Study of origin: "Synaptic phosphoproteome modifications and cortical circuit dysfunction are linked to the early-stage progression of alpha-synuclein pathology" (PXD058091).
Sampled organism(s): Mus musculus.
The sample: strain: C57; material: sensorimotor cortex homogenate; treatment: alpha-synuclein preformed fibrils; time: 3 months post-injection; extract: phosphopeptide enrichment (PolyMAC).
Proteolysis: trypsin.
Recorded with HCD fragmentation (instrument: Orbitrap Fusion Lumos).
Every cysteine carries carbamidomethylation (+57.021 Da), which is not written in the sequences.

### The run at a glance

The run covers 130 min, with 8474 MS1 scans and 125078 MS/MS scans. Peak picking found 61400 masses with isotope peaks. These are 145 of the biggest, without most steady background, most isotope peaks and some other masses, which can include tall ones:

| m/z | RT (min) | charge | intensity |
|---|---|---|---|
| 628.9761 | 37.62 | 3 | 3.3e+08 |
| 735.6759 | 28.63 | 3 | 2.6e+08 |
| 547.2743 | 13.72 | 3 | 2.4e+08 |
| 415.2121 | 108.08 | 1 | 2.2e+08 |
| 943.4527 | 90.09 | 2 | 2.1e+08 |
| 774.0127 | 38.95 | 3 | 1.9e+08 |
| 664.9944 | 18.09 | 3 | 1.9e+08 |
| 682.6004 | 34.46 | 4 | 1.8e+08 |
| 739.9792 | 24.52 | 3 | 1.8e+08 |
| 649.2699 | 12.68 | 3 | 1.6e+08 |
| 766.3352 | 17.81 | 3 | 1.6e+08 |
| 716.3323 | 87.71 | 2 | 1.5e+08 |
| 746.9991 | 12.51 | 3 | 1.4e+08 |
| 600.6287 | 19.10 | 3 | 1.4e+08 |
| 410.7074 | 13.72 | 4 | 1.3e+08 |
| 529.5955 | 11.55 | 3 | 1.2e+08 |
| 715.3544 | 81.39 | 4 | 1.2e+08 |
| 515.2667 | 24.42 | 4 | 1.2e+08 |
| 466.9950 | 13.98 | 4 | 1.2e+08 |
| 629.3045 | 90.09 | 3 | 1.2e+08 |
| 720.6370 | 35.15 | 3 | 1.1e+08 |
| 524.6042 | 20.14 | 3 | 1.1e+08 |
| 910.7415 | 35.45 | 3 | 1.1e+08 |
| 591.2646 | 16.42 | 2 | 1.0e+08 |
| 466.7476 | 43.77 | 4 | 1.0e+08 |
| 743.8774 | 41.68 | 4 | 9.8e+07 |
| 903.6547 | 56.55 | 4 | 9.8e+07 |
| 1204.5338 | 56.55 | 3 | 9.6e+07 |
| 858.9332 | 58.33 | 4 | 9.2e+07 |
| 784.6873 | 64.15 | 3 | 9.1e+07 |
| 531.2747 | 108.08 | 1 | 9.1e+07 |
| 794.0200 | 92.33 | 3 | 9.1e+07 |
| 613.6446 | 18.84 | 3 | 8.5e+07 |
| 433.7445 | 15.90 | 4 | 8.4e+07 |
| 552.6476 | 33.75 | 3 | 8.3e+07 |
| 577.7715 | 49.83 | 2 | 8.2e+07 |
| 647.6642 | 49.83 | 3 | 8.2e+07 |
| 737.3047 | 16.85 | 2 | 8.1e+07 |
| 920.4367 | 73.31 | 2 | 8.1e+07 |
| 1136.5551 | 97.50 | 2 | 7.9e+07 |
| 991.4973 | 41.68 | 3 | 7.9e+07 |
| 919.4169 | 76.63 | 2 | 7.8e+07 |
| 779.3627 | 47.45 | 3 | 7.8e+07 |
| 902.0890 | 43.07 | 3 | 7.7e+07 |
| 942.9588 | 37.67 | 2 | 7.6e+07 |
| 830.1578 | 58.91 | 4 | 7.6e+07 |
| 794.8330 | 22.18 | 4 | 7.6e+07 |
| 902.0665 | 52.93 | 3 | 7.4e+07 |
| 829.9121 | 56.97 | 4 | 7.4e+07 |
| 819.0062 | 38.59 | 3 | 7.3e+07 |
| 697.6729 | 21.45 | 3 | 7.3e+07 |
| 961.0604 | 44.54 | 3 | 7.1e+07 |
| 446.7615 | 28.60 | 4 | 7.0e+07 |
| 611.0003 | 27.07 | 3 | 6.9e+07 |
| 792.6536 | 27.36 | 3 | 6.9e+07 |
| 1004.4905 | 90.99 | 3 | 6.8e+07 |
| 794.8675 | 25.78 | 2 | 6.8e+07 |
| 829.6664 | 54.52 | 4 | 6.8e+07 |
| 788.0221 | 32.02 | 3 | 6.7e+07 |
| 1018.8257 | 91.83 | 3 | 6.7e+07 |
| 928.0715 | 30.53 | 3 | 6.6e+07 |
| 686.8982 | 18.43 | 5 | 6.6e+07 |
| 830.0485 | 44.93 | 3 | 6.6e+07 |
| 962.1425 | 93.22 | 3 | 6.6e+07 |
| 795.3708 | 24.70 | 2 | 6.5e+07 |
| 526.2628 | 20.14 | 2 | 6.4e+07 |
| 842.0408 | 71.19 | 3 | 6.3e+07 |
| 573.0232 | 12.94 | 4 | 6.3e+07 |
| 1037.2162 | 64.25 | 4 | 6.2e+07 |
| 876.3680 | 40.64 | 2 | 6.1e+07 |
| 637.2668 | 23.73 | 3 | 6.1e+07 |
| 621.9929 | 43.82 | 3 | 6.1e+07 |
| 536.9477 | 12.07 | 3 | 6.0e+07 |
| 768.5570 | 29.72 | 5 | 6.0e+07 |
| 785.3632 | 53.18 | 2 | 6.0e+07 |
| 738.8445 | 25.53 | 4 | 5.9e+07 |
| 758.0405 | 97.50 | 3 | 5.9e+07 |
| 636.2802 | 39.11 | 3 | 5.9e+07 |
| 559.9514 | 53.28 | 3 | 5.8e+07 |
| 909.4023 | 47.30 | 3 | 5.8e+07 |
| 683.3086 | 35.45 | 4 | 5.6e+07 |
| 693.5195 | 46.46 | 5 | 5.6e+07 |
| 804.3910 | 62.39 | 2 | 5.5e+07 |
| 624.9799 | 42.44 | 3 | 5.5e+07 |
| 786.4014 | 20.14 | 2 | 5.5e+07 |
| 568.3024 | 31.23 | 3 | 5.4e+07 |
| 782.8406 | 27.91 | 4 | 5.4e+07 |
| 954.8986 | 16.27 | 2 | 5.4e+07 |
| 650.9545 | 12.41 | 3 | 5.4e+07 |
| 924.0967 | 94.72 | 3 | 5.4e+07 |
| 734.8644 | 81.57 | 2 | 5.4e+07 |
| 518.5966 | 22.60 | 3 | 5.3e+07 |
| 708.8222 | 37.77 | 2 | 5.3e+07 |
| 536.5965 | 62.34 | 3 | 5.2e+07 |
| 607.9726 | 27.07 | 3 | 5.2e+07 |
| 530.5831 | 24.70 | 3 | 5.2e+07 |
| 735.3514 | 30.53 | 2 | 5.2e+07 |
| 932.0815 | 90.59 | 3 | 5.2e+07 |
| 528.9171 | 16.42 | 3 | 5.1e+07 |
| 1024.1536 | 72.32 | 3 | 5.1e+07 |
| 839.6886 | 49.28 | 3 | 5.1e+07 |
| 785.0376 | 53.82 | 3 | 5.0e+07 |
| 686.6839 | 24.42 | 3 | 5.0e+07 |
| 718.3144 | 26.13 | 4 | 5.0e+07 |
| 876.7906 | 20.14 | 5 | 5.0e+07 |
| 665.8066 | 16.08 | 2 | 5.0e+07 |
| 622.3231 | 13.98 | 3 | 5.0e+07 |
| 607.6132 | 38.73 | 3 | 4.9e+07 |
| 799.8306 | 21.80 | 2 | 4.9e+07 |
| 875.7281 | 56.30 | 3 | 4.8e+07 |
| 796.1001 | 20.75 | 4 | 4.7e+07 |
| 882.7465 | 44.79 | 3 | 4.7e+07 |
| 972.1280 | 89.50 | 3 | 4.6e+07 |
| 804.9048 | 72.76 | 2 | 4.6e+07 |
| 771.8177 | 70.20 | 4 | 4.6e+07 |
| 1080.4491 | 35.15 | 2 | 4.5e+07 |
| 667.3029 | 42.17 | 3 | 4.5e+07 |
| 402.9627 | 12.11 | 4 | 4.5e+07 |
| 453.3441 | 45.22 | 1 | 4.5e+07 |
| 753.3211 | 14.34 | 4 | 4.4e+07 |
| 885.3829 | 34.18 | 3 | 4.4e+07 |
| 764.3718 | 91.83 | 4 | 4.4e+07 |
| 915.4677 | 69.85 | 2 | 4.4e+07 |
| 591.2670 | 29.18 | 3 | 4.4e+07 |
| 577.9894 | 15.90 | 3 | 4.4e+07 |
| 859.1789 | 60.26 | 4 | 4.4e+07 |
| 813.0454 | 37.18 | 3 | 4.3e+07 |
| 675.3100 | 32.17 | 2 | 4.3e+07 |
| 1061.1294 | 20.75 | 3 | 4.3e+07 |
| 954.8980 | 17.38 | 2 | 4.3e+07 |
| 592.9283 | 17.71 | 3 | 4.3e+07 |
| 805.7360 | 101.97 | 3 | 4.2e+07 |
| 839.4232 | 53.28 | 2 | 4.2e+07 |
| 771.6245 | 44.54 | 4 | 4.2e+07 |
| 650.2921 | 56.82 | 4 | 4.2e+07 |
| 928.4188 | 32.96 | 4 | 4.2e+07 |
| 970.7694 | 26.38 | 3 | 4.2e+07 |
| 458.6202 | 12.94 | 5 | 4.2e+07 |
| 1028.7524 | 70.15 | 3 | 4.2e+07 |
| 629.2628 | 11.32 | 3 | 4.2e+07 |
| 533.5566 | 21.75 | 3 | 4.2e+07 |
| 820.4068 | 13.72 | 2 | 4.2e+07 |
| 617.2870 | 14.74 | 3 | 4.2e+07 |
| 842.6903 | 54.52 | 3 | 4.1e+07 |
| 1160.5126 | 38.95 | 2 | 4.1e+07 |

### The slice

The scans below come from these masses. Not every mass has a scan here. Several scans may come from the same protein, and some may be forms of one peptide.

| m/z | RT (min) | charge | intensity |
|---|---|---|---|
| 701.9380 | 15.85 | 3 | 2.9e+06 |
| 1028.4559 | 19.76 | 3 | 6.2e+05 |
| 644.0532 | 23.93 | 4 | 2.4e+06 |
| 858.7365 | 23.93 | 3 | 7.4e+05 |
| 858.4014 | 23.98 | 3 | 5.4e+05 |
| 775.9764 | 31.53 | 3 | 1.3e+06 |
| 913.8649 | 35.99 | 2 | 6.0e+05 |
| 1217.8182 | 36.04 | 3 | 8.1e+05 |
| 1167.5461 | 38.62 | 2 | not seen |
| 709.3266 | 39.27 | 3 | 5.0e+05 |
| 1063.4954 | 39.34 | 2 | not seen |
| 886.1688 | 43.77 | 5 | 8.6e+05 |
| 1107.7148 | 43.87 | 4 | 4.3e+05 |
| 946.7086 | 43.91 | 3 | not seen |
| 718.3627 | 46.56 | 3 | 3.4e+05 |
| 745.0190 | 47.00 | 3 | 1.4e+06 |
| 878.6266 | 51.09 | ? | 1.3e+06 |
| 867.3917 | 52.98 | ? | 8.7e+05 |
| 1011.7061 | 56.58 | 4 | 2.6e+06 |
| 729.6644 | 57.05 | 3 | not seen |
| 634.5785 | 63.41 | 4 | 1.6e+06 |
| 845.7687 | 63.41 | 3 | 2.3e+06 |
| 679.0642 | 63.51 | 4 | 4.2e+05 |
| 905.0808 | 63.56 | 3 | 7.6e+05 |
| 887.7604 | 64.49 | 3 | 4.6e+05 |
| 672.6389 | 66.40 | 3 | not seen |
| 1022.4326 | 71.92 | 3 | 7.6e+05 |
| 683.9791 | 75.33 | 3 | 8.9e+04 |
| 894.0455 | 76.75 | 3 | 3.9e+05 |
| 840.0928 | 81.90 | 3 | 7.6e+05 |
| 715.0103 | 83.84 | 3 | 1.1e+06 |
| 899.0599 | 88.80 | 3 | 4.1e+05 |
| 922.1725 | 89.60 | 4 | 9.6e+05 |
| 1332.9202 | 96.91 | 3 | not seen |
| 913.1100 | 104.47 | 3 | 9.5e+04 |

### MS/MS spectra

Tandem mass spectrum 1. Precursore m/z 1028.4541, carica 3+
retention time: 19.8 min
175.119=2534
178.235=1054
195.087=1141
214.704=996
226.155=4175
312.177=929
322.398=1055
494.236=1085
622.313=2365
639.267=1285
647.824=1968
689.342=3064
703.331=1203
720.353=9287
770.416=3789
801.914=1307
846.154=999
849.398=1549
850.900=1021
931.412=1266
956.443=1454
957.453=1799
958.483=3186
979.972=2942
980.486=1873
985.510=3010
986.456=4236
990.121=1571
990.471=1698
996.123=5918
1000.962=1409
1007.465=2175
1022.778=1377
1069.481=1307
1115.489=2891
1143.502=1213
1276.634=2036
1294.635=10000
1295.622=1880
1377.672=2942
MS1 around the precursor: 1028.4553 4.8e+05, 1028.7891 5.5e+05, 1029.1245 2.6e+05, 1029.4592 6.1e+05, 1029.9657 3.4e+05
Ranking:
#1 S[+79.9663]ASQERSLDEGVSVEGEKEHEPHSSHR (40%)
#2 SAS[+79.9663]QERSLDEGVSVEGEKEHEPHSSHR (25%)
#3 SASQERS[+79.9663]LDEGVSVEGEKEHEPHSSHR (25%)
The doubt is over which residue is modified.
From: Voltage-dependent R-type calcium channel subunit alpha-1E (Cacna1e, Q61290)
Interpreted peaks (top candidate):
175.119 y1 +R
312.177 y2 +H
720.353 y6
849.398 y7 +E
986.456 y8 +H
1115.489 y9 +E
703.331 y6-NH3
956.443 b9-H3PO4
1022.778 parent-NH3+++

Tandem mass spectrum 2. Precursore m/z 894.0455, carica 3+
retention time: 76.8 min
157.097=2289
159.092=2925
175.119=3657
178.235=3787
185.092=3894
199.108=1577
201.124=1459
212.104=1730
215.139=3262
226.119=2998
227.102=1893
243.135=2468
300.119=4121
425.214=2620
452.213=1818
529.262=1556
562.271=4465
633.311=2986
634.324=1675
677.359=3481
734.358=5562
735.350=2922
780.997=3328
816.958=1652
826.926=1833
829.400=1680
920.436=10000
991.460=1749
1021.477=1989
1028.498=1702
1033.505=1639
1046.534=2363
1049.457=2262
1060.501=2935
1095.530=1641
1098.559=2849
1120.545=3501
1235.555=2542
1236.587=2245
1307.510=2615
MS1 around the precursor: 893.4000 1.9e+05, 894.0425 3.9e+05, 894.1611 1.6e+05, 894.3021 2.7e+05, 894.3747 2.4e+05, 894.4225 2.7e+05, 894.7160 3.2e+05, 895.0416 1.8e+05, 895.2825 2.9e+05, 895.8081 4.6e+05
Ranking:
#1 LEPSDLS[+79.9663]EDSEYDSIWTAHSYR (35%)
#2 LEPSDLSEDS[+79.9663]EYDSIWTAHSYR (30%)
#3 LEPS[+79.9663]DLSEDSEYDSIWTAHSYR (15%)
The doubt is over which residue is modified.
From: Rho guanine nucleotide exchange factor 7 (Arhgef7, Q9ES28)
Interpreted peaks (top candidate):
175.119 y1 +R
425.214 y3 +SY
562.271 y4 +H
633.311 y5 +A
734.358 y6 +T
920.436 y7 +W
1120.545 y9 +SI
243.135 b2 +LE
452.213 y7-NH3++
215.139 a2
157.097 int PS-CO
185.092 int PS
199.108 int EP-CO
201.124 int SI
227.102 int EP
300.119 int PSD
159.092 imm(W)

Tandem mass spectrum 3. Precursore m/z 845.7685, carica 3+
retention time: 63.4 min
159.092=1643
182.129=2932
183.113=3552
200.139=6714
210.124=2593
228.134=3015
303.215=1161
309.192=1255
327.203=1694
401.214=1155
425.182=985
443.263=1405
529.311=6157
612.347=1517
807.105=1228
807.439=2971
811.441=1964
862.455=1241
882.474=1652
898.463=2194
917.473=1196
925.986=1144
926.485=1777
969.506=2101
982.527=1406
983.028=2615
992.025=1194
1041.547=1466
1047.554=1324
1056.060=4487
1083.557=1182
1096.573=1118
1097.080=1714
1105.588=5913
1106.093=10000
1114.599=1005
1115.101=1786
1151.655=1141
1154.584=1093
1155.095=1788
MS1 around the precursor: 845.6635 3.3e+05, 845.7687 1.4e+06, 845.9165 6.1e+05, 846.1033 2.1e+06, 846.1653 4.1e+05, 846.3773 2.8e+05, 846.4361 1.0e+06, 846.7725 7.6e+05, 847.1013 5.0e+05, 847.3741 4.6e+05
Ranking:
#1 QVVFLQRPVTWNSAAQT[+79.9663]PERK (99%)
From: Raftlin-2 (Rftn2, Q8CHX7)
Interpreted peaks:
303.215 y2 +RK
529.311 y4 +PE
1154.584 y19++
228.134 b2 +QV
327.203 b3 +V
612.347 y5-H3PO4
811.441 y7-H3PO4
882.474 y8-H3PO4
969.506 y9-H3PO4
1083.557 y10-H3PO4
925.986 y16-H3PO4++
982.527 y17-H3PO4++
1056.060 y18-H3PO4++
1105.588 y19-H3PO4++
210.124 b2-H2O
309.192 b3-H2O
1151.655 b10-NH3
200.139 a2
159.092 imm(W)
926.485 y16-H3PO4++ M+1
983.028 y17-H3PO4++ M+1
1106.093 y19-H3PO4++ M+1
1155.095 y19++ M+1

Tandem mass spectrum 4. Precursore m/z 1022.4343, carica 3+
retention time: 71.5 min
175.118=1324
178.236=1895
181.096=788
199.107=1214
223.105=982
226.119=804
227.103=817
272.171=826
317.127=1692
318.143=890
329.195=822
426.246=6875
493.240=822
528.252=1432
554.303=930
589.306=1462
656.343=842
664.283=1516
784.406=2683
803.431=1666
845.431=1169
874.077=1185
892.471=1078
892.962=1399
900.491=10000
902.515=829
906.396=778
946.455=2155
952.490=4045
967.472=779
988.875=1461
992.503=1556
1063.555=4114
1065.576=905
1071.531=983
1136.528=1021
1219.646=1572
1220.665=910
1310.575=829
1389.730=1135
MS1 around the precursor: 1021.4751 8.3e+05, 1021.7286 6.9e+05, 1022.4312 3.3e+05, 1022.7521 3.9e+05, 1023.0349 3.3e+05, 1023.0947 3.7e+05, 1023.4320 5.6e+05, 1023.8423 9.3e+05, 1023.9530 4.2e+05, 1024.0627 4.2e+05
Ranking:
#1 YSPGYCSSDS[+79.9663]PLDS[+79.9663]PTKYPTLYPPGR (40%)
#2 YS[+79.9663]PGYCSSDSPLDS[+79.9663]PTKYPTLYPPGR (15%)
#3 YSPGYCS[+79.9663]SDSPLDS[+79.9663]PTKYPTLYPPGR (10%)
#4 YSPGYCSS[+79.9663]DSPLDS[+79.9663]PTKYPTLYPPGR (10%)
The doubt is over which residue is modified.
From: Diacylglycerol lipase-beta (Daglb, Q91WC9), if the peptide is right
Interpreted peaks (top candidate):
175.118 y1 +R
329.195 y3 +PG
426.246 y4 +P
589.306 y5 +Y
803.431 y7 +TL
900.491 y8 +P
1063.555 y9 +Y
1389.730 y12 +PTK
892.471 y16-H3PO4++
1310.575 y23-H3PO4++
223.105 a2
181.096 int PT-H2O
199.107 int PT
318.143 int PGY

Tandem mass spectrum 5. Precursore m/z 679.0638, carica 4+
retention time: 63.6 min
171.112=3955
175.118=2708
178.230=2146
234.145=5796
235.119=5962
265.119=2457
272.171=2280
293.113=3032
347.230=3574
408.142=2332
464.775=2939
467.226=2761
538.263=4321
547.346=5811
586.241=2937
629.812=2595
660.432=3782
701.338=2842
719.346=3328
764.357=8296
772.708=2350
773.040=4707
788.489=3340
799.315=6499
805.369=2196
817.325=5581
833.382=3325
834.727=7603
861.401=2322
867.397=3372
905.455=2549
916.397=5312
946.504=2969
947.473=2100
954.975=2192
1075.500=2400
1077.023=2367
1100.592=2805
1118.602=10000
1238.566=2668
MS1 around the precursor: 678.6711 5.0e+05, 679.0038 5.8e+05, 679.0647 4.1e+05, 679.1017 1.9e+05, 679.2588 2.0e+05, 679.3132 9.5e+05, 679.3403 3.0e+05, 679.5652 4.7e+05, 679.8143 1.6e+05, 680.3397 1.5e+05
Ranking:
#1 LGEYEDVSKVEKYEIS[+79.9663]PEAYER (99%)
From: Tubulin-folding cofactor B (Tbcb, Q9D1E6)
Interpreted peaks:
175.118 y1 +R
467.226 y3 +YE
538.263 y4 +A
764.357 y6 +PE
805.369 y19+++
867.397 y21+++ +GE
171.112 b2 +LG
833.382 y7-H3PO4
1075.500 y9-H3PO4
1238.566 y10-H3PO4
905.455 y15-H3PO4++
954.975 y16-H3PO4++
1077.023 y18-H3PO4++
408.142 int YED

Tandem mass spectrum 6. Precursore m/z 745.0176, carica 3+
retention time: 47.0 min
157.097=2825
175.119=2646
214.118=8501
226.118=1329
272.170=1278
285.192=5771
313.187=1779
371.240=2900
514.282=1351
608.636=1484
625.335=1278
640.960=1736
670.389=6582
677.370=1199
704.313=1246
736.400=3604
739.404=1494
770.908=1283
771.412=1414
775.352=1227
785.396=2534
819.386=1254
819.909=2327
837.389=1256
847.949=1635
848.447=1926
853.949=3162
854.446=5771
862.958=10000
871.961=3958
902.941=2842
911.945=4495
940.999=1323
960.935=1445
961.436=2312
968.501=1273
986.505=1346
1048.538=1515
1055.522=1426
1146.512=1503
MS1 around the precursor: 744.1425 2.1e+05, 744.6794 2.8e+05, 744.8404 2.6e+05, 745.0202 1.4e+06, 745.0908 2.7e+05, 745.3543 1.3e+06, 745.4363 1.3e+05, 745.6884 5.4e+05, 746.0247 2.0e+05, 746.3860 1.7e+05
Ranking:
#1 GVGVPSS[+79.9663]PVRAPPDS[+79.9663]PTTPVR (95%)
From: Tau-tubulin kinase 1 (Ttbk1, Q6PCN3)
Interpreted peaks:
175.119 y1 +R
371.240 y3 +PV
670.389 y6 +PTT
837.389 y7 +S[+79.9663]
1146.512 y10 +PPD
785.396 y14++
960.935 y17++ +PSS[+79.9663]
157.097 b2 +GV
214.118 b3 +G
313.187 b4 +V
739.404 y7-H3PO4
819.386 y7-H2O
854.446 y8-H3PO4
1048.538 y10-H3PO4
736.400 y14-H3PO4++
819.909 y15-H3PO4++
911.945 y17-H3PO4++
285.192 a4
704.313 int PSS[+79.9663]PVR
961.436 y17++ M+1

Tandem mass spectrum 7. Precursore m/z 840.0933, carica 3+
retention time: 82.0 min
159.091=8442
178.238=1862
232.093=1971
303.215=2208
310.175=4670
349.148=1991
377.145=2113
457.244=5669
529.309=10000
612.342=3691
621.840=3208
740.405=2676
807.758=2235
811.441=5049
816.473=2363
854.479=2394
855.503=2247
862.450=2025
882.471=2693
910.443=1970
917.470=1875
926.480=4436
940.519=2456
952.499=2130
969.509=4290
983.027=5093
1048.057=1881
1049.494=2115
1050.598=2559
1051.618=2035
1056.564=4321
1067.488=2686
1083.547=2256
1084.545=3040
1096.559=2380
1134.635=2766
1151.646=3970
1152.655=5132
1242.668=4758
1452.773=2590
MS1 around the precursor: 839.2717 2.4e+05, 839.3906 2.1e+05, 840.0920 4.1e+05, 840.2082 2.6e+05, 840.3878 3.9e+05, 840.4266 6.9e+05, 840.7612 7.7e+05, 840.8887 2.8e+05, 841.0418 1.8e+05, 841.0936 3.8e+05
Compared with scan 3, this peptide measures about 17.03 Da lighter. The peaks in common include that scan's y2 and y4. Shifted by that mass: that scan's b3 to 310.175.
Ranking:
#1 [-17.0265]-QVVFLQRPVTWNSAAQT[+79.9663]PERK (99%)
From: Raftlin-2 (Rftn2, Q8CHX7)
Interpreted peaks:
303.215 y2 +RK
529.309 y4 +PE
1067.488 y9
310.175 b3 +[-17.0265]-QVV
457.244 b4 +F
854.479 b7 +LQR
1050.598 b9 +PV
1151.646 b10 +T
612.342 y5-H3PO4
740.405 y6-H3PO4
811.441 y7-H3PO4
882.471 y8-H3PO4
969.509 y9-H3PO4
1049.494 y9-H2O
1083.547 y10-H3PO4
1134.635 b10-NH3
159.091 imm(W)
1084.545 y10-H3PO4 M+1
1152.655 b10 M+1

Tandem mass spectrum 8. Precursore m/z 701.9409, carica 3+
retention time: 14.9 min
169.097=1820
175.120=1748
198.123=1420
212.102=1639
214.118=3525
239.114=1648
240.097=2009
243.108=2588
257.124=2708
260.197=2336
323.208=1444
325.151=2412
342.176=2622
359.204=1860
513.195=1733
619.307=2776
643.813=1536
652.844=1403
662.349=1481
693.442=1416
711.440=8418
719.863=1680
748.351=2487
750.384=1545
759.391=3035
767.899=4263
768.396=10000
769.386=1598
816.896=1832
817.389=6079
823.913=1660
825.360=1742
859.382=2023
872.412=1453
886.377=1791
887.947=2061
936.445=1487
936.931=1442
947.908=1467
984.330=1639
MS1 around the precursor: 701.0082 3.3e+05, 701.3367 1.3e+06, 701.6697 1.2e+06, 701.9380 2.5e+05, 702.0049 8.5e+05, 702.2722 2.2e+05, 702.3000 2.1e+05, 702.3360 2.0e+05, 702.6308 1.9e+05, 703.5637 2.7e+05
Ranking:
#1 RADSES[+79.9663]EEDEQESEEVR (50%)
#2 RADS[+79.9663]ESEEDEQESEEVR (40%)
The doubt is over which residue is modified.
From: Splicing factor C9orf78 homolog (Q3TQI7)
Interpreted peaks (top candidate):
175.120 y1 +R
619.307 y5
748.351 y6 +E
984.330 b8
859.382 y7-NH3

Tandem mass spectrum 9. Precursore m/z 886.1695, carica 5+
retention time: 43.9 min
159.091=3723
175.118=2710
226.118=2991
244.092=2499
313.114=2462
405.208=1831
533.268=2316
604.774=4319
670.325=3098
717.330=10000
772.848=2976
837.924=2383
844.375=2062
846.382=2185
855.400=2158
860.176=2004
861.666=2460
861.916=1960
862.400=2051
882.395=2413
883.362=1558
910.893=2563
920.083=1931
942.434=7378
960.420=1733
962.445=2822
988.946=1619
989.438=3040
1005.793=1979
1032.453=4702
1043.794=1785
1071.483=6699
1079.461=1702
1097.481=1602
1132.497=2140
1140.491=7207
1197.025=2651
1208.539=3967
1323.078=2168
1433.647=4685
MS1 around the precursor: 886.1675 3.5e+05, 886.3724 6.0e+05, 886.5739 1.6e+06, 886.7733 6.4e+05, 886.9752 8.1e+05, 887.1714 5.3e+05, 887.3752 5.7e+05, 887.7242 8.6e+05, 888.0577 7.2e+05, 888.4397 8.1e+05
Ranking:
#1 QDS[+79.9663]QDNCKGWNEGALGGHLSESGVEEEPQHESGQHQTER (98%)
From: Raftlin-2 (Rftn2, Q8CHX7)
Interpreted peaks:
175.118 y1 +R
405.208 y3 +TE
533.268 y4 +Q
670.325 y5 +H
855.400 y7 +GQ
942.434 y8 +S
1071.483 y9 +E
1208.539 y10 +H
604.774 y10++
1433.647 y12 +PQ
717.330 y12++
910.893 y15++ +EEE
960.420 y16++ +V
988.946 y17++ +G
1032.453 y18++ +S
1140.491 y20++ +SE
1197.025 y21++ +L
962.445 y27+++
244.092 b2 +QD
772.848 y13-H2O++
313.114 b3-H3PO4
226.118 int PQ
159.091 imm(W)

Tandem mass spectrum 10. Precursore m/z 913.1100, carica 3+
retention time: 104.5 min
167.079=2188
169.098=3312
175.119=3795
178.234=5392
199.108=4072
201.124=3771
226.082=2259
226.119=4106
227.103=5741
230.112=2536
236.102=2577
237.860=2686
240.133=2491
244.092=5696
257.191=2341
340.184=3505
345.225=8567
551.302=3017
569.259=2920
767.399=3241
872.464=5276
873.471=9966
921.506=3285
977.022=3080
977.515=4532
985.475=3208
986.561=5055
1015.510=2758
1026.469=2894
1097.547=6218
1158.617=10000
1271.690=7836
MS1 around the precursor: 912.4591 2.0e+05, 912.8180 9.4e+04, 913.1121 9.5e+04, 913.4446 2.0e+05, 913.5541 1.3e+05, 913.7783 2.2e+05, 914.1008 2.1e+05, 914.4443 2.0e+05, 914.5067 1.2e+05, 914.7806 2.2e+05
Ranking:
#1 SSSS[+79.9663]PELQTLQDILGDLGDKIDIGR (35%)
#2 SS[+79.9663]SSPELQTLQDILGDLGDKIDIGR (20%)
#3 SSS[+79.9663]SPELQTLQDILGDLGDKIDIGR (20%)
#4 S[+79.9663]SSSPELQTLQDILGDLGDKIDIGR (10%)
The doubt is over which residue is modified.
From: Tuberin (Tsc2, Q61037)
Interpreted peaks (top candidate):
175.119 y1 +R
345.225 y3 +IG
873.471 y8
986.561 y9 +L
551.302 y10++ +D
1158.617 y11 +G
1271.690 y12 +L
921.506 y17++
977.022 y18-NH3++
244.092 b3-H2O
199.108 int PE-CO
227.103 int PE
230.112 int QT
977.515 y18-NH3++ M+1

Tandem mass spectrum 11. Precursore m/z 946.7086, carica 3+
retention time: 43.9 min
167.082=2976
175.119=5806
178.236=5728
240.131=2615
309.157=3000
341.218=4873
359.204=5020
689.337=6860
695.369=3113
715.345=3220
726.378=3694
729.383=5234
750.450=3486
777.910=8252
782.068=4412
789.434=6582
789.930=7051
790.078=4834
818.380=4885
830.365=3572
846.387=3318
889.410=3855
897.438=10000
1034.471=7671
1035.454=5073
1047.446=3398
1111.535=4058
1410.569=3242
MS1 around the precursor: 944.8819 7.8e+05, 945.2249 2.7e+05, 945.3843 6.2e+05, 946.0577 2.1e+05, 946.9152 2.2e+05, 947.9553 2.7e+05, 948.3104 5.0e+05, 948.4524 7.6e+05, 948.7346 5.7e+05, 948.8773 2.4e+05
Ranking:
#1 AERETQDSGS[+79.9663]GNDDGGFSEEWEAQR at M+1 (45%)
#2 AERETQDS[+79.9663]GSGNDDGGFSEEWEAQR at M+1 (40%)
The doubt is over which residue is modified.
From: Presenilin-1 (Psen1, P49769)
Interpreted peaks (top candidate):
175.119 y1 +R
689.337 y5
818.380 y6 +E
715.345 b6
830.365 b7 +D

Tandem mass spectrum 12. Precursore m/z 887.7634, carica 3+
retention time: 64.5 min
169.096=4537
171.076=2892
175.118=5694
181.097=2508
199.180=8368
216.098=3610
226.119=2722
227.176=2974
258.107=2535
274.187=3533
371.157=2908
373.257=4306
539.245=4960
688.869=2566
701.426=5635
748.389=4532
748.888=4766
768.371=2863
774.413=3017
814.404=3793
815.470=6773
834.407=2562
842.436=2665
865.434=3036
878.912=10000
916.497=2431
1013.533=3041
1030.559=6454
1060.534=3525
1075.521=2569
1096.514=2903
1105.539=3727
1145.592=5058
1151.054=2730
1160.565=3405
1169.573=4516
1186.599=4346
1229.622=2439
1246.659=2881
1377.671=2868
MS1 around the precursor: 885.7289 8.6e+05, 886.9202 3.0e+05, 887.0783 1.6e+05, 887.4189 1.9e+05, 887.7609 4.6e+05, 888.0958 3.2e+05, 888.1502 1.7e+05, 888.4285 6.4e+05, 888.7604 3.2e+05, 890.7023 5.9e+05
Ranking:
#1 LLQS[+79.9663]QYRSLDMTDNTNSQLVVR (75%)
#2 LLQSQYRS[+79.9663]LDMTDNTNSQLVVR (15%)
The doubt is over which residue is modified.
From: Rho guanine nucleotide exchange factor 7 (Arhgef7, Q9ES28)
Interpreted peaks (top candidate):
175.118 y1 +R
274.187 y2 +V
373.257 y3 +V
701.426 y6 +SQL
815.470 y7 +N
1030.559 y9 +NT
1145.592 y10 +D
1377.671 y12 +MT
227.176 b2 +LL
1169.573 b9
1013.533 y9-NH3
1229.622 y11-NH3
1186.599 b10-H3PO4
199.180 a2
216.098 int NT

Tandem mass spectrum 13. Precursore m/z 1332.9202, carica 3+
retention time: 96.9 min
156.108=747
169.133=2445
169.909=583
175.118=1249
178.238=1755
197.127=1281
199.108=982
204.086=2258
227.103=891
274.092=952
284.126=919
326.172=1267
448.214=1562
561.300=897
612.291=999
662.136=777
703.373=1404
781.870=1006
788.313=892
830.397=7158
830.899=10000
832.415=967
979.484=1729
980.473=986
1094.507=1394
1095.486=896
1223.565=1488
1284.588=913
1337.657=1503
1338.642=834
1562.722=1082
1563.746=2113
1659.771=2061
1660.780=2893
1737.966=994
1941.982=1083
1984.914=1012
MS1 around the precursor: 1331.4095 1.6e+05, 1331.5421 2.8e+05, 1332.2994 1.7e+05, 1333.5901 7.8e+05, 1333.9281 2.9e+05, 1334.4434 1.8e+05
Ranking:
#1 S[+79.9663]NTDSAMVLEEGSPGETQVPVEPPELEDFEAALGTDR (30%)
#2 SNTDS[+79.9663]AMVLEEGSPGETQVPVEPPELEDFEAALGTDR (25%)
#3 SNTDSAMVLEEGS[+79.9663]PGETQVPVEPPELEDFEAALGTDR (25%)
#4 SNT[+79.9663]DSAMVLEEGSPGETQVPVEPPELEDFEAALGTDR (10%)
The doubt is over which residue is modified.
From: a variant or close relative of Tuberin (Tsc2, Q61037)
Interpreted peaks (top candidate):
175.118 y1 +R
448.214 y4 +GTD
561.300 y5 +L
703.373 y7 +AA
832.415 y8 +E
979.484 y9 +F
1094.507 y10 +D
1223.565 y11 +E
612.291 y11++
1562.722 y14 +PEL
781.870 y14++
1659.771 y15 +P
830.397 y15++
788.313 b8-H3PO4
169.133 int VP-CO
197.127 int VP
199.108 int EP-CO
227.103 int EP
284.126 int PGE
326.172 int PVE
830.899 y15++ M+1
1660.780 y15 M+1

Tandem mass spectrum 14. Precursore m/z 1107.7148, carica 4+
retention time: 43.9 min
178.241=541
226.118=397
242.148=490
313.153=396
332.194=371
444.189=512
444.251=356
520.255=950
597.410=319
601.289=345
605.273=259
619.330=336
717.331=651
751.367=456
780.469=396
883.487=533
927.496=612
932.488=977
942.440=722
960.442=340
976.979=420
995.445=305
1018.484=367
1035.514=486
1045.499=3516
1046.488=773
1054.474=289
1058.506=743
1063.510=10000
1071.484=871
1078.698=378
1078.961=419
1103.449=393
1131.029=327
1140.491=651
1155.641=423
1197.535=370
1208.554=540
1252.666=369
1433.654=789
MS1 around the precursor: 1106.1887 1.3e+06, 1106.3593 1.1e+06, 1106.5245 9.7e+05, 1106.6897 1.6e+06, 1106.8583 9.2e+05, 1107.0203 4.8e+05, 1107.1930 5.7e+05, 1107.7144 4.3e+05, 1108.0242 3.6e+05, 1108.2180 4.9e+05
Ranking:
#1 QDS[+79.9663]QDNCKGWNEGALGGHLSESGVEEEPQHESGQHQTER at M+1 (35%)
#2 QDSQDNCKGWNEGALGGHLS[+79.9663]ESGVEEEPQHESGQHQTER at M+1 (10%)
#3 QDSQDNCKGWNEGALGGHLSES[+79.9663]GVEEEPQHESGQHQTER at M+1 (5%)
The doubt is over which residue is modified.
From: Raftlin-2 (Rftn2, Q8CHX7), if the peptide is right
Interpreted peaks (top candidate):
942.440 y8
1071.484 y9 +E
1433.654 y12 +PQH
717.331 y12++
1140.491 y20++

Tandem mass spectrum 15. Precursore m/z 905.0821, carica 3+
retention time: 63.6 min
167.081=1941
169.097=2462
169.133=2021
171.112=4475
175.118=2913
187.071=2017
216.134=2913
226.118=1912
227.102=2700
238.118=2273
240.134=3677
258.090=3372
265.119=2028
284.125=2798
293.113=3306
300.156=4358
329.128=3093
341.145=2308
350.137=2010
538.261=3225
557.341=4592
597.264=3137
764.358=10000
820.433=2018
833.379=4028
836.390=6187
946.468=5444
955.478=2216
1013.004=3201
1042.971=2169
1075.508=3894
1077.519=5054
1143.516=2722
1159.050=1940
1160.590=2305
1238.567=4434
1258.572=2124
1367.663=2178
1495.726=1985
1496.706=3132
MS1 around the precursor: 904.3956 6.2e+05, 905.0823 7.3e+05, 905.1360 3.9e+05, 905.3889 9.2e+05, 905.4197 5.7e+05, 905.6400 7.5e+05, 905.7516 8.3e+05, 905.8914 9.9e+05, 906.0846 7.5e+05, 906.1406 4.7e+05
The same neutral mass as scan 5, in a different charge state and at about the same time. Shared peaks include scan 5's b2, y1, y4 and y6.
Ranking:
#1 LGEYEDVSKVEKYEIS[+79.9663]PEAYER (90%)
From: Tubulin-folding cofactor B (Tbcb, Q9D1E6)
Interpreted peaks:
175.118 y1 +R
538.261 y4 +AYE
764.358 y6 +PE
171.112 b2 +LG
300.156 b3 +E
833.379 y7-H3PO4
946.468 y8-H3PO4
1075.508 y9-H3PO4
1238.567 y10-H3PO4
350.137 int GEY

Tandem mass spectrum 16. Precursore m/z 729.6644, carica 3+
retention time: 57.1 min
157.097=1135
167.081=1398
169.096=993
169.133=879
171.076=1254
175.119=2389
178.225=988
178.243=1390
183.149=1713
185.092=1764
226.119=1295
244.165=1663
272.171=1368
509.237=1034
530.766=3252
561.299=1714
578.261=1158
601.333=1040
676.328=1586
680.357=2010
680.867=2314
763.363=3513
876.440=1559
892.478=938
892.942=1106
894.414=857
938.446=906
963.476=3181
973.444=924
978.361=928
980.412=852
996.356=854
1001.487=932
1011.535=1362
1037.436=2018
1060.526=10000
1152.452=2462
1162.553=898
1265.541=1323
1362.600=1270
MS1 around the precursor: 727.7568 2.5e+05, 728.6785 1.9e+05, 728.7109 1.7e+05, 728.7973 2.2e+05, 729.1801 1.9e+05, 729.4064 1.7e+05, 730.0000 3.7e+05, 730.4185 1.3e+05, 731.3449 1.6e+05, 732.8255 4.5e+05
Ranking:
#1 QGTGS[+79.9663]LSESSIPSISDTSTPR (35%)
#2 QGTGSLS[+79.9663]ESSIPSISDTSTPR (25%)
#3 QGT[+79.9663]GSLSESSIPSISDTSTPR (15%)
#4 QGTGSLSES[+79.9663]SIPSISDTSTPR (10%)
The doubt is over which residue is modified.
From: Voltage-dependent R-type calcium channel subunit alpha-1E (Cacna1e, Q61290), if the peptide is right
Interpreted peaks (top candidate):
175.119 y1 +R
272.171 y2 +P
561.299 y5 +TST
676.328 y6 +D
763.363 y7 +S
876.440 y8 +I
963.476 y9 +S
1060.526 y10 +P
530.766 y10++
996.356 b10-H2O
157.097 int PS-CO
167.081 int PS-H2O
185.092 int PS

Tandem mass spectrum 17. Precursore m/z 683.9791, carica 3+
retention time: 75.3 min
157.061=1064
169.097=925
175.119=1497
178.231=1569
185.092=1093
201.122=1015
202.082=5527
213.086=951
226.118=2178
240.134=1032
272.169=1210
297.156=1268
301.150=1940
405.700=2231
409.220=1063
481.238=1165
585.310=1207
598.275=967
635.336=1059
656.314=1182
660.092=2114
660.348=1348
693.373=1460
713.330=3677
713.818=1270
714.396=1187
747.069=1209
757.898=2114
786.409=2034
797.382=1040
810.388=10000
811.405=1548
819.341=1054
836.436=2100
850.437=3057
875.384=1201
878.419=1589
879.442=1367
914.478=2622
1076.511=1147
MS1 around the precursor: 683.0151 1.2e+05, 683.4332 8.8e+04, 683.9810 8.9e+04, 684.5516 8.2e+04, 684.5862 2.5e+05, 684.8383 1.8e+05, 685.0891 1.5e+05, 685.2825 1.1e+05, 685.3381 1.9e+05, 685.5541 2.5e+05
Ranking:
#1 SNVLLSFDDT[+79.9663]PEKDSFR (95%)
From: Tuberin (Tsc2, Q61037)
Interpreted peaks:
175.119 y1 +R
409.220 y3 +SF
875.384 y14++
202.082 b2 +SN
301.150 b3 +V
481.238 y8-H3PO4++
1076.511 y9-H3PO4

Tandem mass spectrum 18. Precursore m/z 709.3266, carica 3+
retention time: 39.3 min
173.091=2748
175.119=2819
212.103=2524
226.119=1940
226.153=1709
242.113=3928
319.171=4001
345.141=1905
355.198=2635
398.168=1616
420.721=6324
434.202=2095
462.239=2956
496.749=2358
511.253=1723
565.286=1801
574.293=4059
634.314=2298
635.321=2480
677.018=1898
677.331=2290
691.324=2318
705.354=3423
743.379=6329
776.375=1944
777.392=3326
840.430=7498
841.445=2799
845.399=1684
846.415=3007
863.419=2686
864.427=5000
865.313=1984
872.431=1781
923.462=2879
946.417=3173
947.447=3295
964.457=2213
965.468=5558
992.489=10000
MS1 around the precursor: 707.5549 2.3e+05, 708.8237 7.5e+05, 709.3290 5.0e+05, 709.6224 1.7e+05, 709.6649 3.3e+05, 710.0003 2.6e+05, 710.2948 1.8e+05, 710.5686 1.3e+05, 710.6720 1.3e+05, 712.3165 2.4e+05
Ranking:
#1 AGTDALLSTSTST[+79.9663]PPQQNTR (70%)
#2 AGTDALLSTS[+79.9663]TSTPPQQNTR (5%)
The doubt is over which residue is modified.
From: Tau-tubulin kinase 1 (Ttbk1, Q6PCN3), if the peptide is right
Interpreted peaks (top candidate):
175.119 y1 +R
743.379 y6
840.430 y7 +P
420.721 y7++
345.141 b4
923.462 y8-H3PO4
462.239 y8-H3PO4++
212.103 b3-H2O
398.168 b5-H2O
511.253 b6-H2O

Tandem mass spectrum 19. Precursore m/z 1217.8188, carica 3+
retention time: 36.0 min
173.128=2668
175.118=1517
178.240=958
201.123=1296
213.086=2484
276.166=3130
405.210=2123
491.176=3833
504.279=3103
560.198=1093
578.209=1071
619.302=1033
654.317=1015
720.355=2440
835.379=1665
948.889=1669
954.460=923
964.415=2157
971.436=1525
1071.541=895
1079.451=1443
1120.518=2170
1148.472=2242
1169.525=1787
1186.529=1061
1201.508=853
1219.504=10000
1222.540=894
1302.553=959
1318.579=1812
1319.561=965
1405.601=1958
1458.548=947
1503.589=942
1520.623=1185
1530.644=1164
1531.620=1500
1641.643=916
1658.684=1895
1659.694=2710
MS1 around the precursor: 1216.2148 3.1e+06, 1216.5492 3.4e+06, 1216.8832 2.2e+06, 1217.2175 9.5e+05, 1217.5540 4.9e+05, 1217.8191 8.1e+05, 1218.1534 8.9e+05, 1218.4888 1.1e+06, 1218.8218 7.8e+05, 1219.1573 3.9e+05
Ranking:
#1 TVSTQHSTESQDNDQPDYDSVAS[+79.9663]DEDTDVETR (99%)
From: ARF GTPase-activating protein GIT2 (Git2, Q9JLQ2)
Interpreted peaks:
175.118 y1 +R
276.166 y2 +T
405.210 y3 +E
504.279 y4 +V
619.302 y5 +D
720.355 y6 +T
835.379 y7 +D
964.415 y8 +E
1079.451 y9 +D
1503.589 y13
201.123 b2 +TV
654.317 b6
971.436 b9 +STE
1186.529 b11 +SQ
1530.644 b14 +DND
1658.684 b15 +Q
1148.472 y10-H3PO4
1219.504 y11-H3PO4
1318.579 y12-H3PO4
1405.601 y13-H3PO4
1520.623 y14-H3PO4
1169.525 b11-NH3
1641.643 b15-NH3
173.128 a2
213.086 int PD
491.176 int PDYD
578.209 int PDYDS
1659.694 b15 M+1

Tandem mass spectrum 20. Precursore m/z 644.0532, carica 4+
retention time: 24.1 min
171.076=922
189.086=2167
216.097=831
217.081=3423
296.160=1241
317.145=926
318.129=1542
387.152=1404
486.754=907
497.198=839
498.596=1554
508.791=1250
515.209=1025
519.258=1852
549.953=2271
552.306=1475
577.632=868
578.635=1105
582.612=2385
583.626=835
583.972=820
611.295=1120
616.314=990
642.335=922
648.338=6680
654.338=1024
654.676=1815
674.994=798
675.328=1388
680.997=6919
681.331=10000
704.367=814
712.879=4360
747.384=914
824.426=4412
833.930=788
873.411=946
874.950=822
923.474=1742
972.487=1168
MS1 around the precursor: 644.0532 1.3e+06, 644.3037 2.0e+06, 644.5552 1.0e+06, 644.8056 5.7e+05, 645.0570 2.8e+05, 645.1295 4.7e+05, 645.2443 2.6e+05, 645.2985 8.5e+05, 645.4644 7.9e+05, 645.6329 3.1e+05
Ranking:
#1 SETSQPPTPGS[+79.9663]PSHSPLHSGPRPR (90%)
From: Tau-tubulin kinase 1 (Ttbk1, Q6PCN3)
Interpreted peaks:
508.791 y9++
552.306 y10++ +S
712.879 y13++ +PSH
873.411 y16++ +PGS[+79.9663]
582.612 y16+++
680.997 y19+++ +PPT
217.081 b2 +SE
318.129 b3 +T
704.367 y13-NH3++
747.384 y14-H3PO4++
824.426 y16-H3PO4++
874.950 y17-H3PO4++
923.474 y18-H3PO4++
387.152 b4-H2O
515.209 b5-H2O
189.086 a2
216.097 int SQ
296.160 int PPT
317.145 int TSQ
681.331 y19+++ M+1

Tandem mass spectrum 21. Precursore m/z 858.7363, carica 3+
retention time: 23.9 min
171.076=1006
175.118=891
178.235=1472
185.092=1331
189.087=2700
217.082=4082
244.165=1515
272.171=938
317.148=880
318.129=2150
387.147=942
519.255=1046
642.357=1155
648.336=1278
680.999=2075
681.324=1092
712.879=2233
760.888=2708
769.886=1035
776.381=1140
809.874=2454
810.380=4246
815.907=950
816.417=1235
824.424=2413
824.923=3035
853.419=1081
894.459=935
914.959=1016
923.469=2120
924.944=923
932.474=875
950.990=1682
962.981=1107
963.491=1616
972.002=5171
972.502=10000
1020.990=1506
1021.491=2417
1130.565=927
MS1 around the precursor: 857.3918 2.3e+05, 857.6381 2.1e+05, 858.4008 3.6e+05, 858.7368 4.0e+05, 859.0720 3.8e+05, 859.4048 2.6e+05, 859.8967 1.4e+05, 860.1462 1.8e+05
Ranking:
#1 SETSQPPTPGS[+79.9663]PSHSPLHSGPRPR at M+1 (80%)
From: Tau-tubulin kinase 1 (Ttbk1, Q6PCN3), if the peptide is right
Interpreted peaks:
175.118 y1 +R
272.171 y2 +P
712.879 y13++
1020.990 y19++
217.082 b2 +SE
318.129 b3 +T
824.424 y16-H3PO4++
923.469 y18-H3PO4++
972.002 y19-H3PO4++
387.147 b4-H2O
189.087 a2
824.923 y16-H3PO4++ M+1
972.502 y19-H3PO4++ M+1
1021.491 y19++ M+1

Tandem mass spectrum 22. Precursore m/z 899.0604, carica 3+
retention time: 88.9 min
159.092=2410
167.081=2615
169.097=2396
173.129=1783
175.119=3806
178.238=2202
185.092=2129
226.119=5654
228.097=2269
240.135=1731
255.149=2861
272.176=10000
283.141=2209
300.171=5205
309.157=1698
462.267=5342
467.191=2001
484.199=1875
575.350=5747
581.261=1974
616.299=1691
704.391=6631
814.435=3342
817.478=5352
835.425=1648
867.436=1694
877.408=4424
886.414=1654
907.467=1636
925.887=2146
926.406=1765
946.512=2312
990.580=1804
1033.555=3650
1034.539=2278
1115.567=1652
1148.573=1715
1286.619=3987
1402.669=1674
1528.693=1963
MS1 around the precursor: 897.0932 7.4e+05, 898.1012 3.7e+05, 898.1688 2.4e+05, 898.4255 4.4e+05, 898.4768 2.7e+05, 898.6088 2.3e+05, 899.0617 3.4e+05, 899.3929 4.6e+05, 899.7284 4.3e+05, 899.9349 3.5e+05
Ranking:
#1 WILSS[+79.9663]AAPQGSDS[+79.9663]SDSELELSTVR (10%)
#2 WILS[+79.9663]SAAPQGSDS[+79.9663]SDSELELSTVR (10%)
#3 WILSS[+79.9663]AAPQGSDSS[+79.9663]DSELELSTVR (10%)
#4 WILSSAAPQGSDS[+79.9663]S[+79.9663]DSELELSTVR (10%)
The doubt is over which residue is modified.
From: Calsenilin (Kcnip3, Q9QXT8), if the peptide is right
Interpreted peaks (top candidate):
175.119 y1 +R
462.267 y4 +STV
575.350 y5 +L
704.391 y6 +E
817.478 y7 +L
946.512 y8 +E
1033.555 y9 +S
1148.573 y10 +D
300.171 b2 +WI
272.176 a2
169.097 int AP
226.119 int PQ
240.135 int AAP
283.141 int PQG
159.092 imm(W)

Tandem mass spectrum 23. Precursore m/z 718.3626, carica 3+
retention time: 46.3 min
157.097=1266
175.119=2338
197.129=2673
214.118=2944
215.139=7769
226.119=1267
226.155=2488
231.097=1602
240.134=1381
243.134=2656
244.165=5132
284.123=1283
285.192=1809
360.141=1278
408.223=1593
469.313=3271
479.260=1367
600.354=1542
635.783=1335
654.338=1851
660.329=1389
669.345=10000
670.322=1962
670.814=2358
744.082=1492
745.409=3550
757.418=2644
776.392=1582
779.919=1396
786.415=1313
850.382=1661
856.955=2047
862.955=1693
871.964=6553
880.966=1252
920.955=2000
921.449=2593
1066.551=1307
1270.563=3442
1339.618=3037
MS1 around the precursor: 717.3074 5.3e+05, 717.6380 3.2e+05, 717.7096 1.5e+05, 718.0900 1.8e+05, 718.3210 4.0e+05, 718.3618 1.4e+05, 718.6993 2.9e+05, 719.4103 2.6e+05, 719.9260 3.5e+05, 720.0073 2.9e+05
Compared with scan 6, this peptide measures about 79.97 Da lighter. Shared peaks include that scan's b2, b3 and y1. Shifted by that mass, divided by the ion's charge: that scan's y7 to 757.418, y10 to 1066.551, y14++ to 745.409, y17++ to 920.955.
Ranking:
#1 GVGVPSS[+79.9663]PVRAPPDSPTTPVR (90%)
From: Tau-tubulin kinase 1 (Ttbk1, Q6PCN3)
Interpreted peaks:
175.119 y1 +R
757.418 y7
1066.551 y10 +PPD
745.409 y14++
920.955 y17++ +PSS[+79.9663]
157.097 b2 +GV
214.118 b3 +G
779.919 y15-H3PO4++
871.964 y17-H3PO4++
479.260 b6-H2O
921.449 y17++ M+1

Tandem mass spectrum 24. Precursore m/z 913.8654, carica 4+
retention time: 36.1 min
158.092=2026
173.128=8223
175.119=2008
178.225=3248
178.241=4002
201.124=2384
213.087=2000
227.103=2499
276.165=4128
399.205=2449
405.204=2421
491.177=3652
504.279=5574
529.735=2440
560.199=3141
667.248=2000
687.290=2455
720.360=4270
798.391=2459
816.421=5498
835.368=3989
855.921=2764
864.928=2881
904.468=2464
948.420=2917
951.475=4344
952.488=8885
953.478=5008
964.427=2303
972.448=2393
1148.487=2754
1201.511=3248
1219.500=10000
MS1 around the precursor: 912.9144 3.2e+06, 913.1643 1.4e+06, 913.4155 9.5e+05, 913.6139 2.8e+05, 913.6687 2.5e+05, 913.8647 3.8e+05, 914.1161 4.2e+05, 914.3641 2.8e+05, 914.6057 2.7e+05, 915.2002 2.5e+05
Ranking:
#1 TVSTQHSTESQDNDQPDYDSVAS[+79.9663]DEDTDVETR at M+1 (85%)
From: ARF GTPase-activating protein GIT2 (Git2, Q9JLQ2)
Interpreted peaks:
175.119 y1 +R
276.165 y2 +T
405.204 y3 +E
504.279 y4 +V
720.360 y6 +TD
835.368 y7 +D
964.427 y8 +E
201.124 b2 +TV
529.735 b10++
158.092 y1-NH3
1148.487 y10-H3PO4
1219.500 y11-H3PO4
173.128 a2
213.087 int PD
491.177 int PDYD

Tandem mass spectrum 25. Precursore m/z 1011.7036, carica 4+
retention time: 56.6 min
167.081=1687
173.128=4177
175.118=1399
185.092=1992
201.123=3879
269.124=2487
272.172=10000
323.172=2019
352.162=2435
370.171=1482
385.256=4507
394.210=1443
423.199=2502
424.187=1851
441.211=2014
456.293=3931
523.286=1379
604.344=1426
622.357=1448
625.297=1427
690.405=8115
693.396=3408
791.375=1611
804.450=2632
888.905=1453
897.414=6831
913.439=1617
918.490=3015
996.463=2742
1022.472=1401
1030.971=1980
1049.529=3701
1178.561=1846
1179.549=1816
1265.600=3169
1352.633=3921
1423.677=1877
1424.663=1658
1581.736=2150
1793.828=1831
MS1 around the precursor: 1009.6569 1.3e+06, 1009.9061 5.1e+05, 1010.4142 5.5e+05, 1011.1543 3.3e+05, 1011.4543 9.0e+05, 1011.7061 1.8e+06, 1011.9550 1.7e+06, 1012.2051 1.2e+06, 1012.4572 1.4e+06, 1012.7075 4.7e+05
Ranking:
#1 TVVGPSVAPGNTAPS[+79.9663]PSSPTS[+79.9663]PTPDGTASSEMNNPHAIPR at M+1 (30%)
#2 TVVGPSVAPGNTAPSPSS[+79.9663]PTS[+79.9663]PTPDGTASSEMNNPHAIPR at M+1 (25%)
#3 TVVGPSVAPGNT[+79.9663]APSPSSPTS[+79.9663]PTPDGTASSEMNNPHAIPR at M+1 (5%)
#4 TVVGPSVAPGNTAPSPS[+79.9663]SPTS[+79.9663]PTPDGTASSEMNNPHAIPR at M+1 (5%)
The doubt is over which residue is modified.
From: Protein numb homolog (Numb, Q9QZS3), if the peptide is right
Interpreted peaks (top candidate):
175.118 y1 +R
272.172 y2 +P
385.256 y3 +I
456.293 y4 +A
690.405 y6 +PH
804.450 y7 +N
918.490 y8 +N
1049.529 y9 +M
1178.561 y10 +E
1265.600 y11 +S
1352.633 y12 +S
1423.677 y13 +A
1581.736 y15 +GT
791.375 y15++
1793.828 y17 +PD
897.414 y17++
996.463 y19++ +PT
201.123 b2 +TV
394.210 y7-NH3++
888.905 y17-NH3++
1030.971 y20-H3PO4++
523.286 b6-H2O
622.357 b7-H2O
693.396 b8-H2O
173.128 a2
167.081 int PS-H2O
185.092 int PS
269.124 int PGN
370.171 int PGNT
441.211 int PGNTA

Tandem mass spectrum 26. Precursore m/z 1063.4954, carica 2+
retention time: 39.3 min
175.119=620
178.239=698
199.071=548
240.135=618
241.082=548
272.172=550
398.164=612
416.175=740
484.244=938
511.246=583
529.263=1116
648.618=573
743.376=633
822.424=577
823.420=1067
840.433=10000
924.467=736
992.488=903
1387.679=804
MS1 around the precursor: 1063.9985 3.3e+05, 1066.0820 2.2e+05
Ranking:
#1 AGTDALLSTSTST[+79.9663]PPQQNTR (25%)
#2 AGTDALLS[+79.9663]TSTSTPPQQNTR (15%)
#3 AGTDALLSTS[+79.9663]TSTPPQQNTR (15%)
#4 AGTDALLSTSTS[+79.9663]TPPQQNTR (10%)
The doubt is over which residue is modified.
From: Tau-tubulin kinase 1 (Ttbk1, Q6PCN3), if the peptide is right
Interpreted peaks (top candidate):
175.119 y1 +R
743.376 y6
840.433 y7 +P
416.175 b5
529.263 b6 +L
822.424 y7-H2O
398.164 b5-H2O
511.246 b6-H2O

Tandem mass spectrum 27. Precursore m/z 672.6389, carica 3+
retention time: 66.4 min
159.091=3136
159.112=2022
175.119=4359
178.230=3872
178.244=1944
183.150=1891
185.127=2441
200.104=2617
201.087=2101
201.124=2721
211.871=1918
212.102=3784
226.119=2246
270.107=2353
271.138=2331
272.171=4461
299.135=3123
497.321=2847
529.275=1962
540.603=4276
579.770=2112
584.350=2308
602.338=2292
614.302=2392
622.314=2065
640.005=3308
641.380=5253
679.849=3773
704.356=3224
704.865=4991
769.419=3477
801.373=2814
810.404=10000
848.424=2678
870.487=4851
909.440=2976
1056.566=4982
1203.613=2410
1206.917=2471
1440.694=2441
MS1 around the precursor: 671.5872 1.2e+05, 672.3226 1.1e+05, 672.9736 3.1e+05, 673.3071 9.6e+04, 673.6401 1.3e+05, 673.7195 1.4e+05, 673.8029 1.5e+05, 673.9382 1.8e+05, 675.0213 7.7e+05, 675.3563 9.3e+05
Ranking:
#1 AASS[+79.9663]PDGFFWTQGSPKPR (55%)
#2 AAS[+79.9663]SPDGFFWTQGSPKPR (40%)
The doubt is over which residue is modified.
From: Inactive tyrosine-protein kinase PRAG1 (Prag1, Q571I4)
Interpreted peaks (top candidate):
175.119 y1 +R
272.171 y2 +P
497.321 y4 +PK
584.350 y5 +S
641.380 y6 +G
769.419 y7 +Q
870.487 y8 +T
1056.566 y9 +W
1203.613 y10 +F
704.356 y12++ +GF
810.404 y14++ +PD
212.102 b3-H2O
299.135 b4-H3PO4
270.107 int PDG
159.091 imm(W)

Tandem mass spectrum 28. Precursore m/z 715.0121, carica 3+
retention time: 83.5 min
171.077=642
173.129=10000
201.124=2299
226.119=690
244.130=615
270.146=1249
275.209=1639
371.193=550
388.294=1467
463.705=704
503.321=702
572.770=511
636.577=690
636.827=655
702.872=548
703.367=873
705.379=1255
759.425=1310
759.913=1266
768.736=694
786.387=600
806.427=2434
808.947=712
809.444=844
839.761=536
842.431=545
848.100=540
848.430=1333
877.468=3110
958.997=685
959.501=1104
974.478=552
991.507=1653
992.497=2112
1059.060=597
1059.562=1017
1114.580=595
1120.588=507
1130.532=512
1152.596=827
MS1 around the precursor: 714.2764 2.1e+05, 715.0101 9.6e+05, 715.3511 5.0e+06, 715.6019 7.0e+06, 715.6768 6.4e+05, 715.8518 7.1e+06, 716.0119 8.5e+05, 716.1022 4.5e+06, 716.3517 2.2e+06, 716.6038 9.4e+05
Ranking:
#1 DGIDHSNIGNKMLQAMGWR (25%)
#2 [+27.9949]-TQLSQAINDSEMRAIYM[+15.9949]K (10%)
The fragments do not clearly separate these candidates.
Interpreted peaks (top candidate):
992.497 y8
1120.588 y9 +K
702.872 y12++ +IGN

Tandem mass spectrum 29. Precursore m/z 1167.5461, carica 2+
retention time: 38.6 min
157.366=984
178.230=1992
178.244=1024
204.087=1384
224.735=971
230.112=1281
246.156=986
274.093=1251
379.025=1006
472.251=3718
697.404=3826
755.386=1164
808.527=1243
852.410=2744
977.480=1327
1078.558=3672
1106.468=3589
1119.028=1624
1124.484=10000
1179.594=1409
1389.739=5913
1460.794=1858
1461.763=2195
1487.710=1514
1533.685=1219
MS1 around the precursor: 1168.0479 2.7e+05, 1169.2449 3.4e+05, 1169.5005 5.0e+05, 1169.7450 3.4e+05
Ranking:
#1 TQESCGIAPLTPSQS[+79.9663]PKPEAR (70%)
#2 TQESCGIAPLTPS[+79.9663]QSPKPEAR (20%)
The doubt is over which residue is modified.
From: Heat shock 70 kDa protein 12B (Hspa12b, Q9CZJ2)
Interpreted peaks (top candidate):
246.156 y2 +AR
472.251 y4 +PE
697.404 y6 +PK
1487.710 y13
230.112 b2 +TQ
1078.558 y10-H3PO4
1179.594 y11-H3PO4
1389.739 y13-H3PO4
1460.794 y14-H3PO4

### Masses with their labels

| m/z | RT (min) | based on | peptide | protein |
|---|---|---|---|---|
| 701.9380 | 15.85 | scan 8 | RADSES[+79.9663]EEDEQESEEVR (site uncertain) | Splicing factor C9orf78 homolog (Q3TQI7) |
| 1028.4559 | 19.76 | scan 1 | S[+79.9663]ASQERSLDEGVSVEGEKEHEPHSSHR (site uncertain) | Cacna1e |
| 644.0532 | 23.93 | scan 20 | SETSQPPTPGS[+79.9663]PSHSPLHSGPRPR | Ttbk1 |
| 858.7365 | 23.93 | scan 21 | SETSQPPTPGS[+79.9663]PSHSPLHSGPRPR at M+1 (uncertain) | Ttbk1, if the peptide is right |
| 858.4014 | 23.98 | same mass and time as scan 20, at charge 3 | SETSQPPTPGS[+79.9663]PSHSPLHSGPRPR | Ttbk1 |
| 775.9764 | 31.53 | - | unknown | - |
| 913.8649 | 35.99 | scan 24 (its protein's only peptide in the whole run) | TVSTQHSTESQDNDQPDYDSVAS[+79.9663]DEDTDVETR at M+1 | Git2 (rests on one peptide) |
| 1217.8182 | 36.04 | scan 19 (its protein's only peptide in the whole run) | TVSTQHSTESQDNDQPDYDSVAS[+79.9663]DEDTDVETR | Git2 (rests on one peptide) |
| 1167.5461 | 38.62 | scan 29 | TQESCGIAPLTPSQS[+79.9663]PKPEAR (site uncertain) | Hspa12b |
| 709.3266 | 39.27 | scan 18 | AGTDALLSTSTST[+79.9663]PPQQNTR (uncertain) | Ttbk1, if the peptide is right |
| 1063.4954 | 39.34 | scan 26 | AGTDALLSTSTST[+79.9663]PPQQNTR (only a guess) | Ttbk1, if the peptide is right |
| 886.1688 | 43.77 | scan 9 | QDS[+79.9663]QDNCKGWNEGALGGHLSESGVEEEPQHESGQHQTER | Rftn2 |
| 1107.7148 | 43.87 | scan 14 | QDS[+79.9663]QDNCKGWNEGALGGHLSESGVEEEPQHESGQHQTER at M+1 (only a guess) | Rftn2, if the peptide is right |
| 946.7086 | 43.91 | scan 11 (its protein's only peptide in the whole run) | AERETQDSGS[+79.9663]GNDDGGFSEEWEAQR at M+1 (site uncertain) | Psen1 (rests on one peptide) |
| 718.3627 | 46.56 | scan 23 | GVGVPSS[+79.9663]PVRAPPDSPTTPVR | Ttbk1 |
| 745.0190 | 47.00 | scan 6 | GVGVPSS[+79.9663]PVRAPPDS[+79.9663]PTTPVR | Ttbk1 |
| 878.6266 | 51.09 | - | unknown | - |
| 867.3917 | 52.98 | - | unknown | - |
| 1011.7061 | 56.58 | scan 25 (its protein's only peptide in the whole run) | TVVGPSVAPGNTAPS[+79.9663]PSSPTS[+79.9663]PTPDGTASSEMNNPHAIPR at M+1 (only a guess) | Numb, if the peptide is right (rests on one peptide) |
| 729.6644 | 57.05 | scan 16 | QGTGS[+79.9663]LSESSIPSISDTSTPR (only a guess) | Cacna1e, if the peptide is right |
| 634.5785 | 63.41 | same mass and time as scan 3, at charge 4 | QVVFLQRPVTWNSAAQT[+79.9663]PERK | Rftn2 |
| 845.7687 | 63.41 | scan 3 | QVVFLQRPVTWNSAAQT[+79.9663]PERK | Rftn2 |
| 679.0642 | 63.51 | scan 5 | LGEYEDVSKVEKYEIS[+79.9663]PEAYER | Tbcb |
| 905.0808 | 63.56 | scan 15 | LGEYEDVSKVEKYEIS[+79.9663]PEAYER | Tbcb |
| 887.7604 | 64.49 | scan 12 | LLQS[+79.9663]QYRSLDMTDNTNSQLVVR (site uncertain) | Arhgef7 |
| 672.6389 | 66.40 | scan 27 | AASS[+79.9663]PDGFFWTQGSPKPR (site uncertain) | Prag1 |
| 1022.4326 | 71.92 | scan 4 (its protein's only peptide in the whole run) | YSPGYCSSDS[+79.9663]PLDS[+79.9663]PTKYPTLYPPGR (only a guess) | Daglb, if the peptide is right (rests on one peptide) |
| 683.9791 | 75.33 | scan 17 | SNVLLSFDDT[+79.9663]PEKDSFR | Tsc2 |
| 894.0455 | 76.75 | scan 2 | LEPSDLS[+79.9663]EDSEYDSIWTAHSYR (site uncertain) | Arhgef7 |
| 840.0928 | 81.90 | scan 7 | [-17.0265]-QVVFLQRPVTWNSAAQT[+79.9663]PERK | Rftn2 |
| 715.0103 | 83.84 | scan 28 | DGIDHSNIGNKMLQAMGWR (only a guess) | - |
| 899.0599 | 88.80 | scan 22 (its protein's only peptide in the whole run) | WILSS[+79.9663]AAPQGSDS[+79.9663]SDSELELSTVR (only a guess) | Kcnip3, if the peptide is right (rests on one peptide) |
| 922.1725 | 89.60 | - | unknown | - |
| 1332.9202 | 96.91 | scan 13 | S[+79.9663]NTDSAMVLEEGSPGETQVPVEPPELEDFEAALGTDR (site uncertain) | a variant or close relative of Tsc2 |
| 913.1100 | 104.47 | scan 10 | SSSS[+79.9663]PELQTLQDILGDLGDKIDIGR (site uncertain) | Tsc2 |

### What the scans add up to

- Scans 2 and 12: 2 peptides of Rho guanine nucleotide exchange factor 7 (Arhgef7, Q9ES28). These scans cover residues 148-169 and 744-765 of its 862 residues.
- Scans 3, 7 and 9: 2 peptides of Raftlin-2 (Rftn2, Q8CHX7). These scans cover residues 187-225 and 392-412 of its 500 residues. Scan 14 may belong here too.
- Scans 6, 20 and 23: 2 peptides of Tau-tubulin kinase 1 (Ttbk1, Q6PCN3). These scans cover residues 427-447 and 628-651 of its 1308 residues. Scans 18, 21 and 26 may belong here too.
- Scans 10, 13 and 17: 3 peptides of Tuberin (Tsc2, Q61037) or of its close relatives.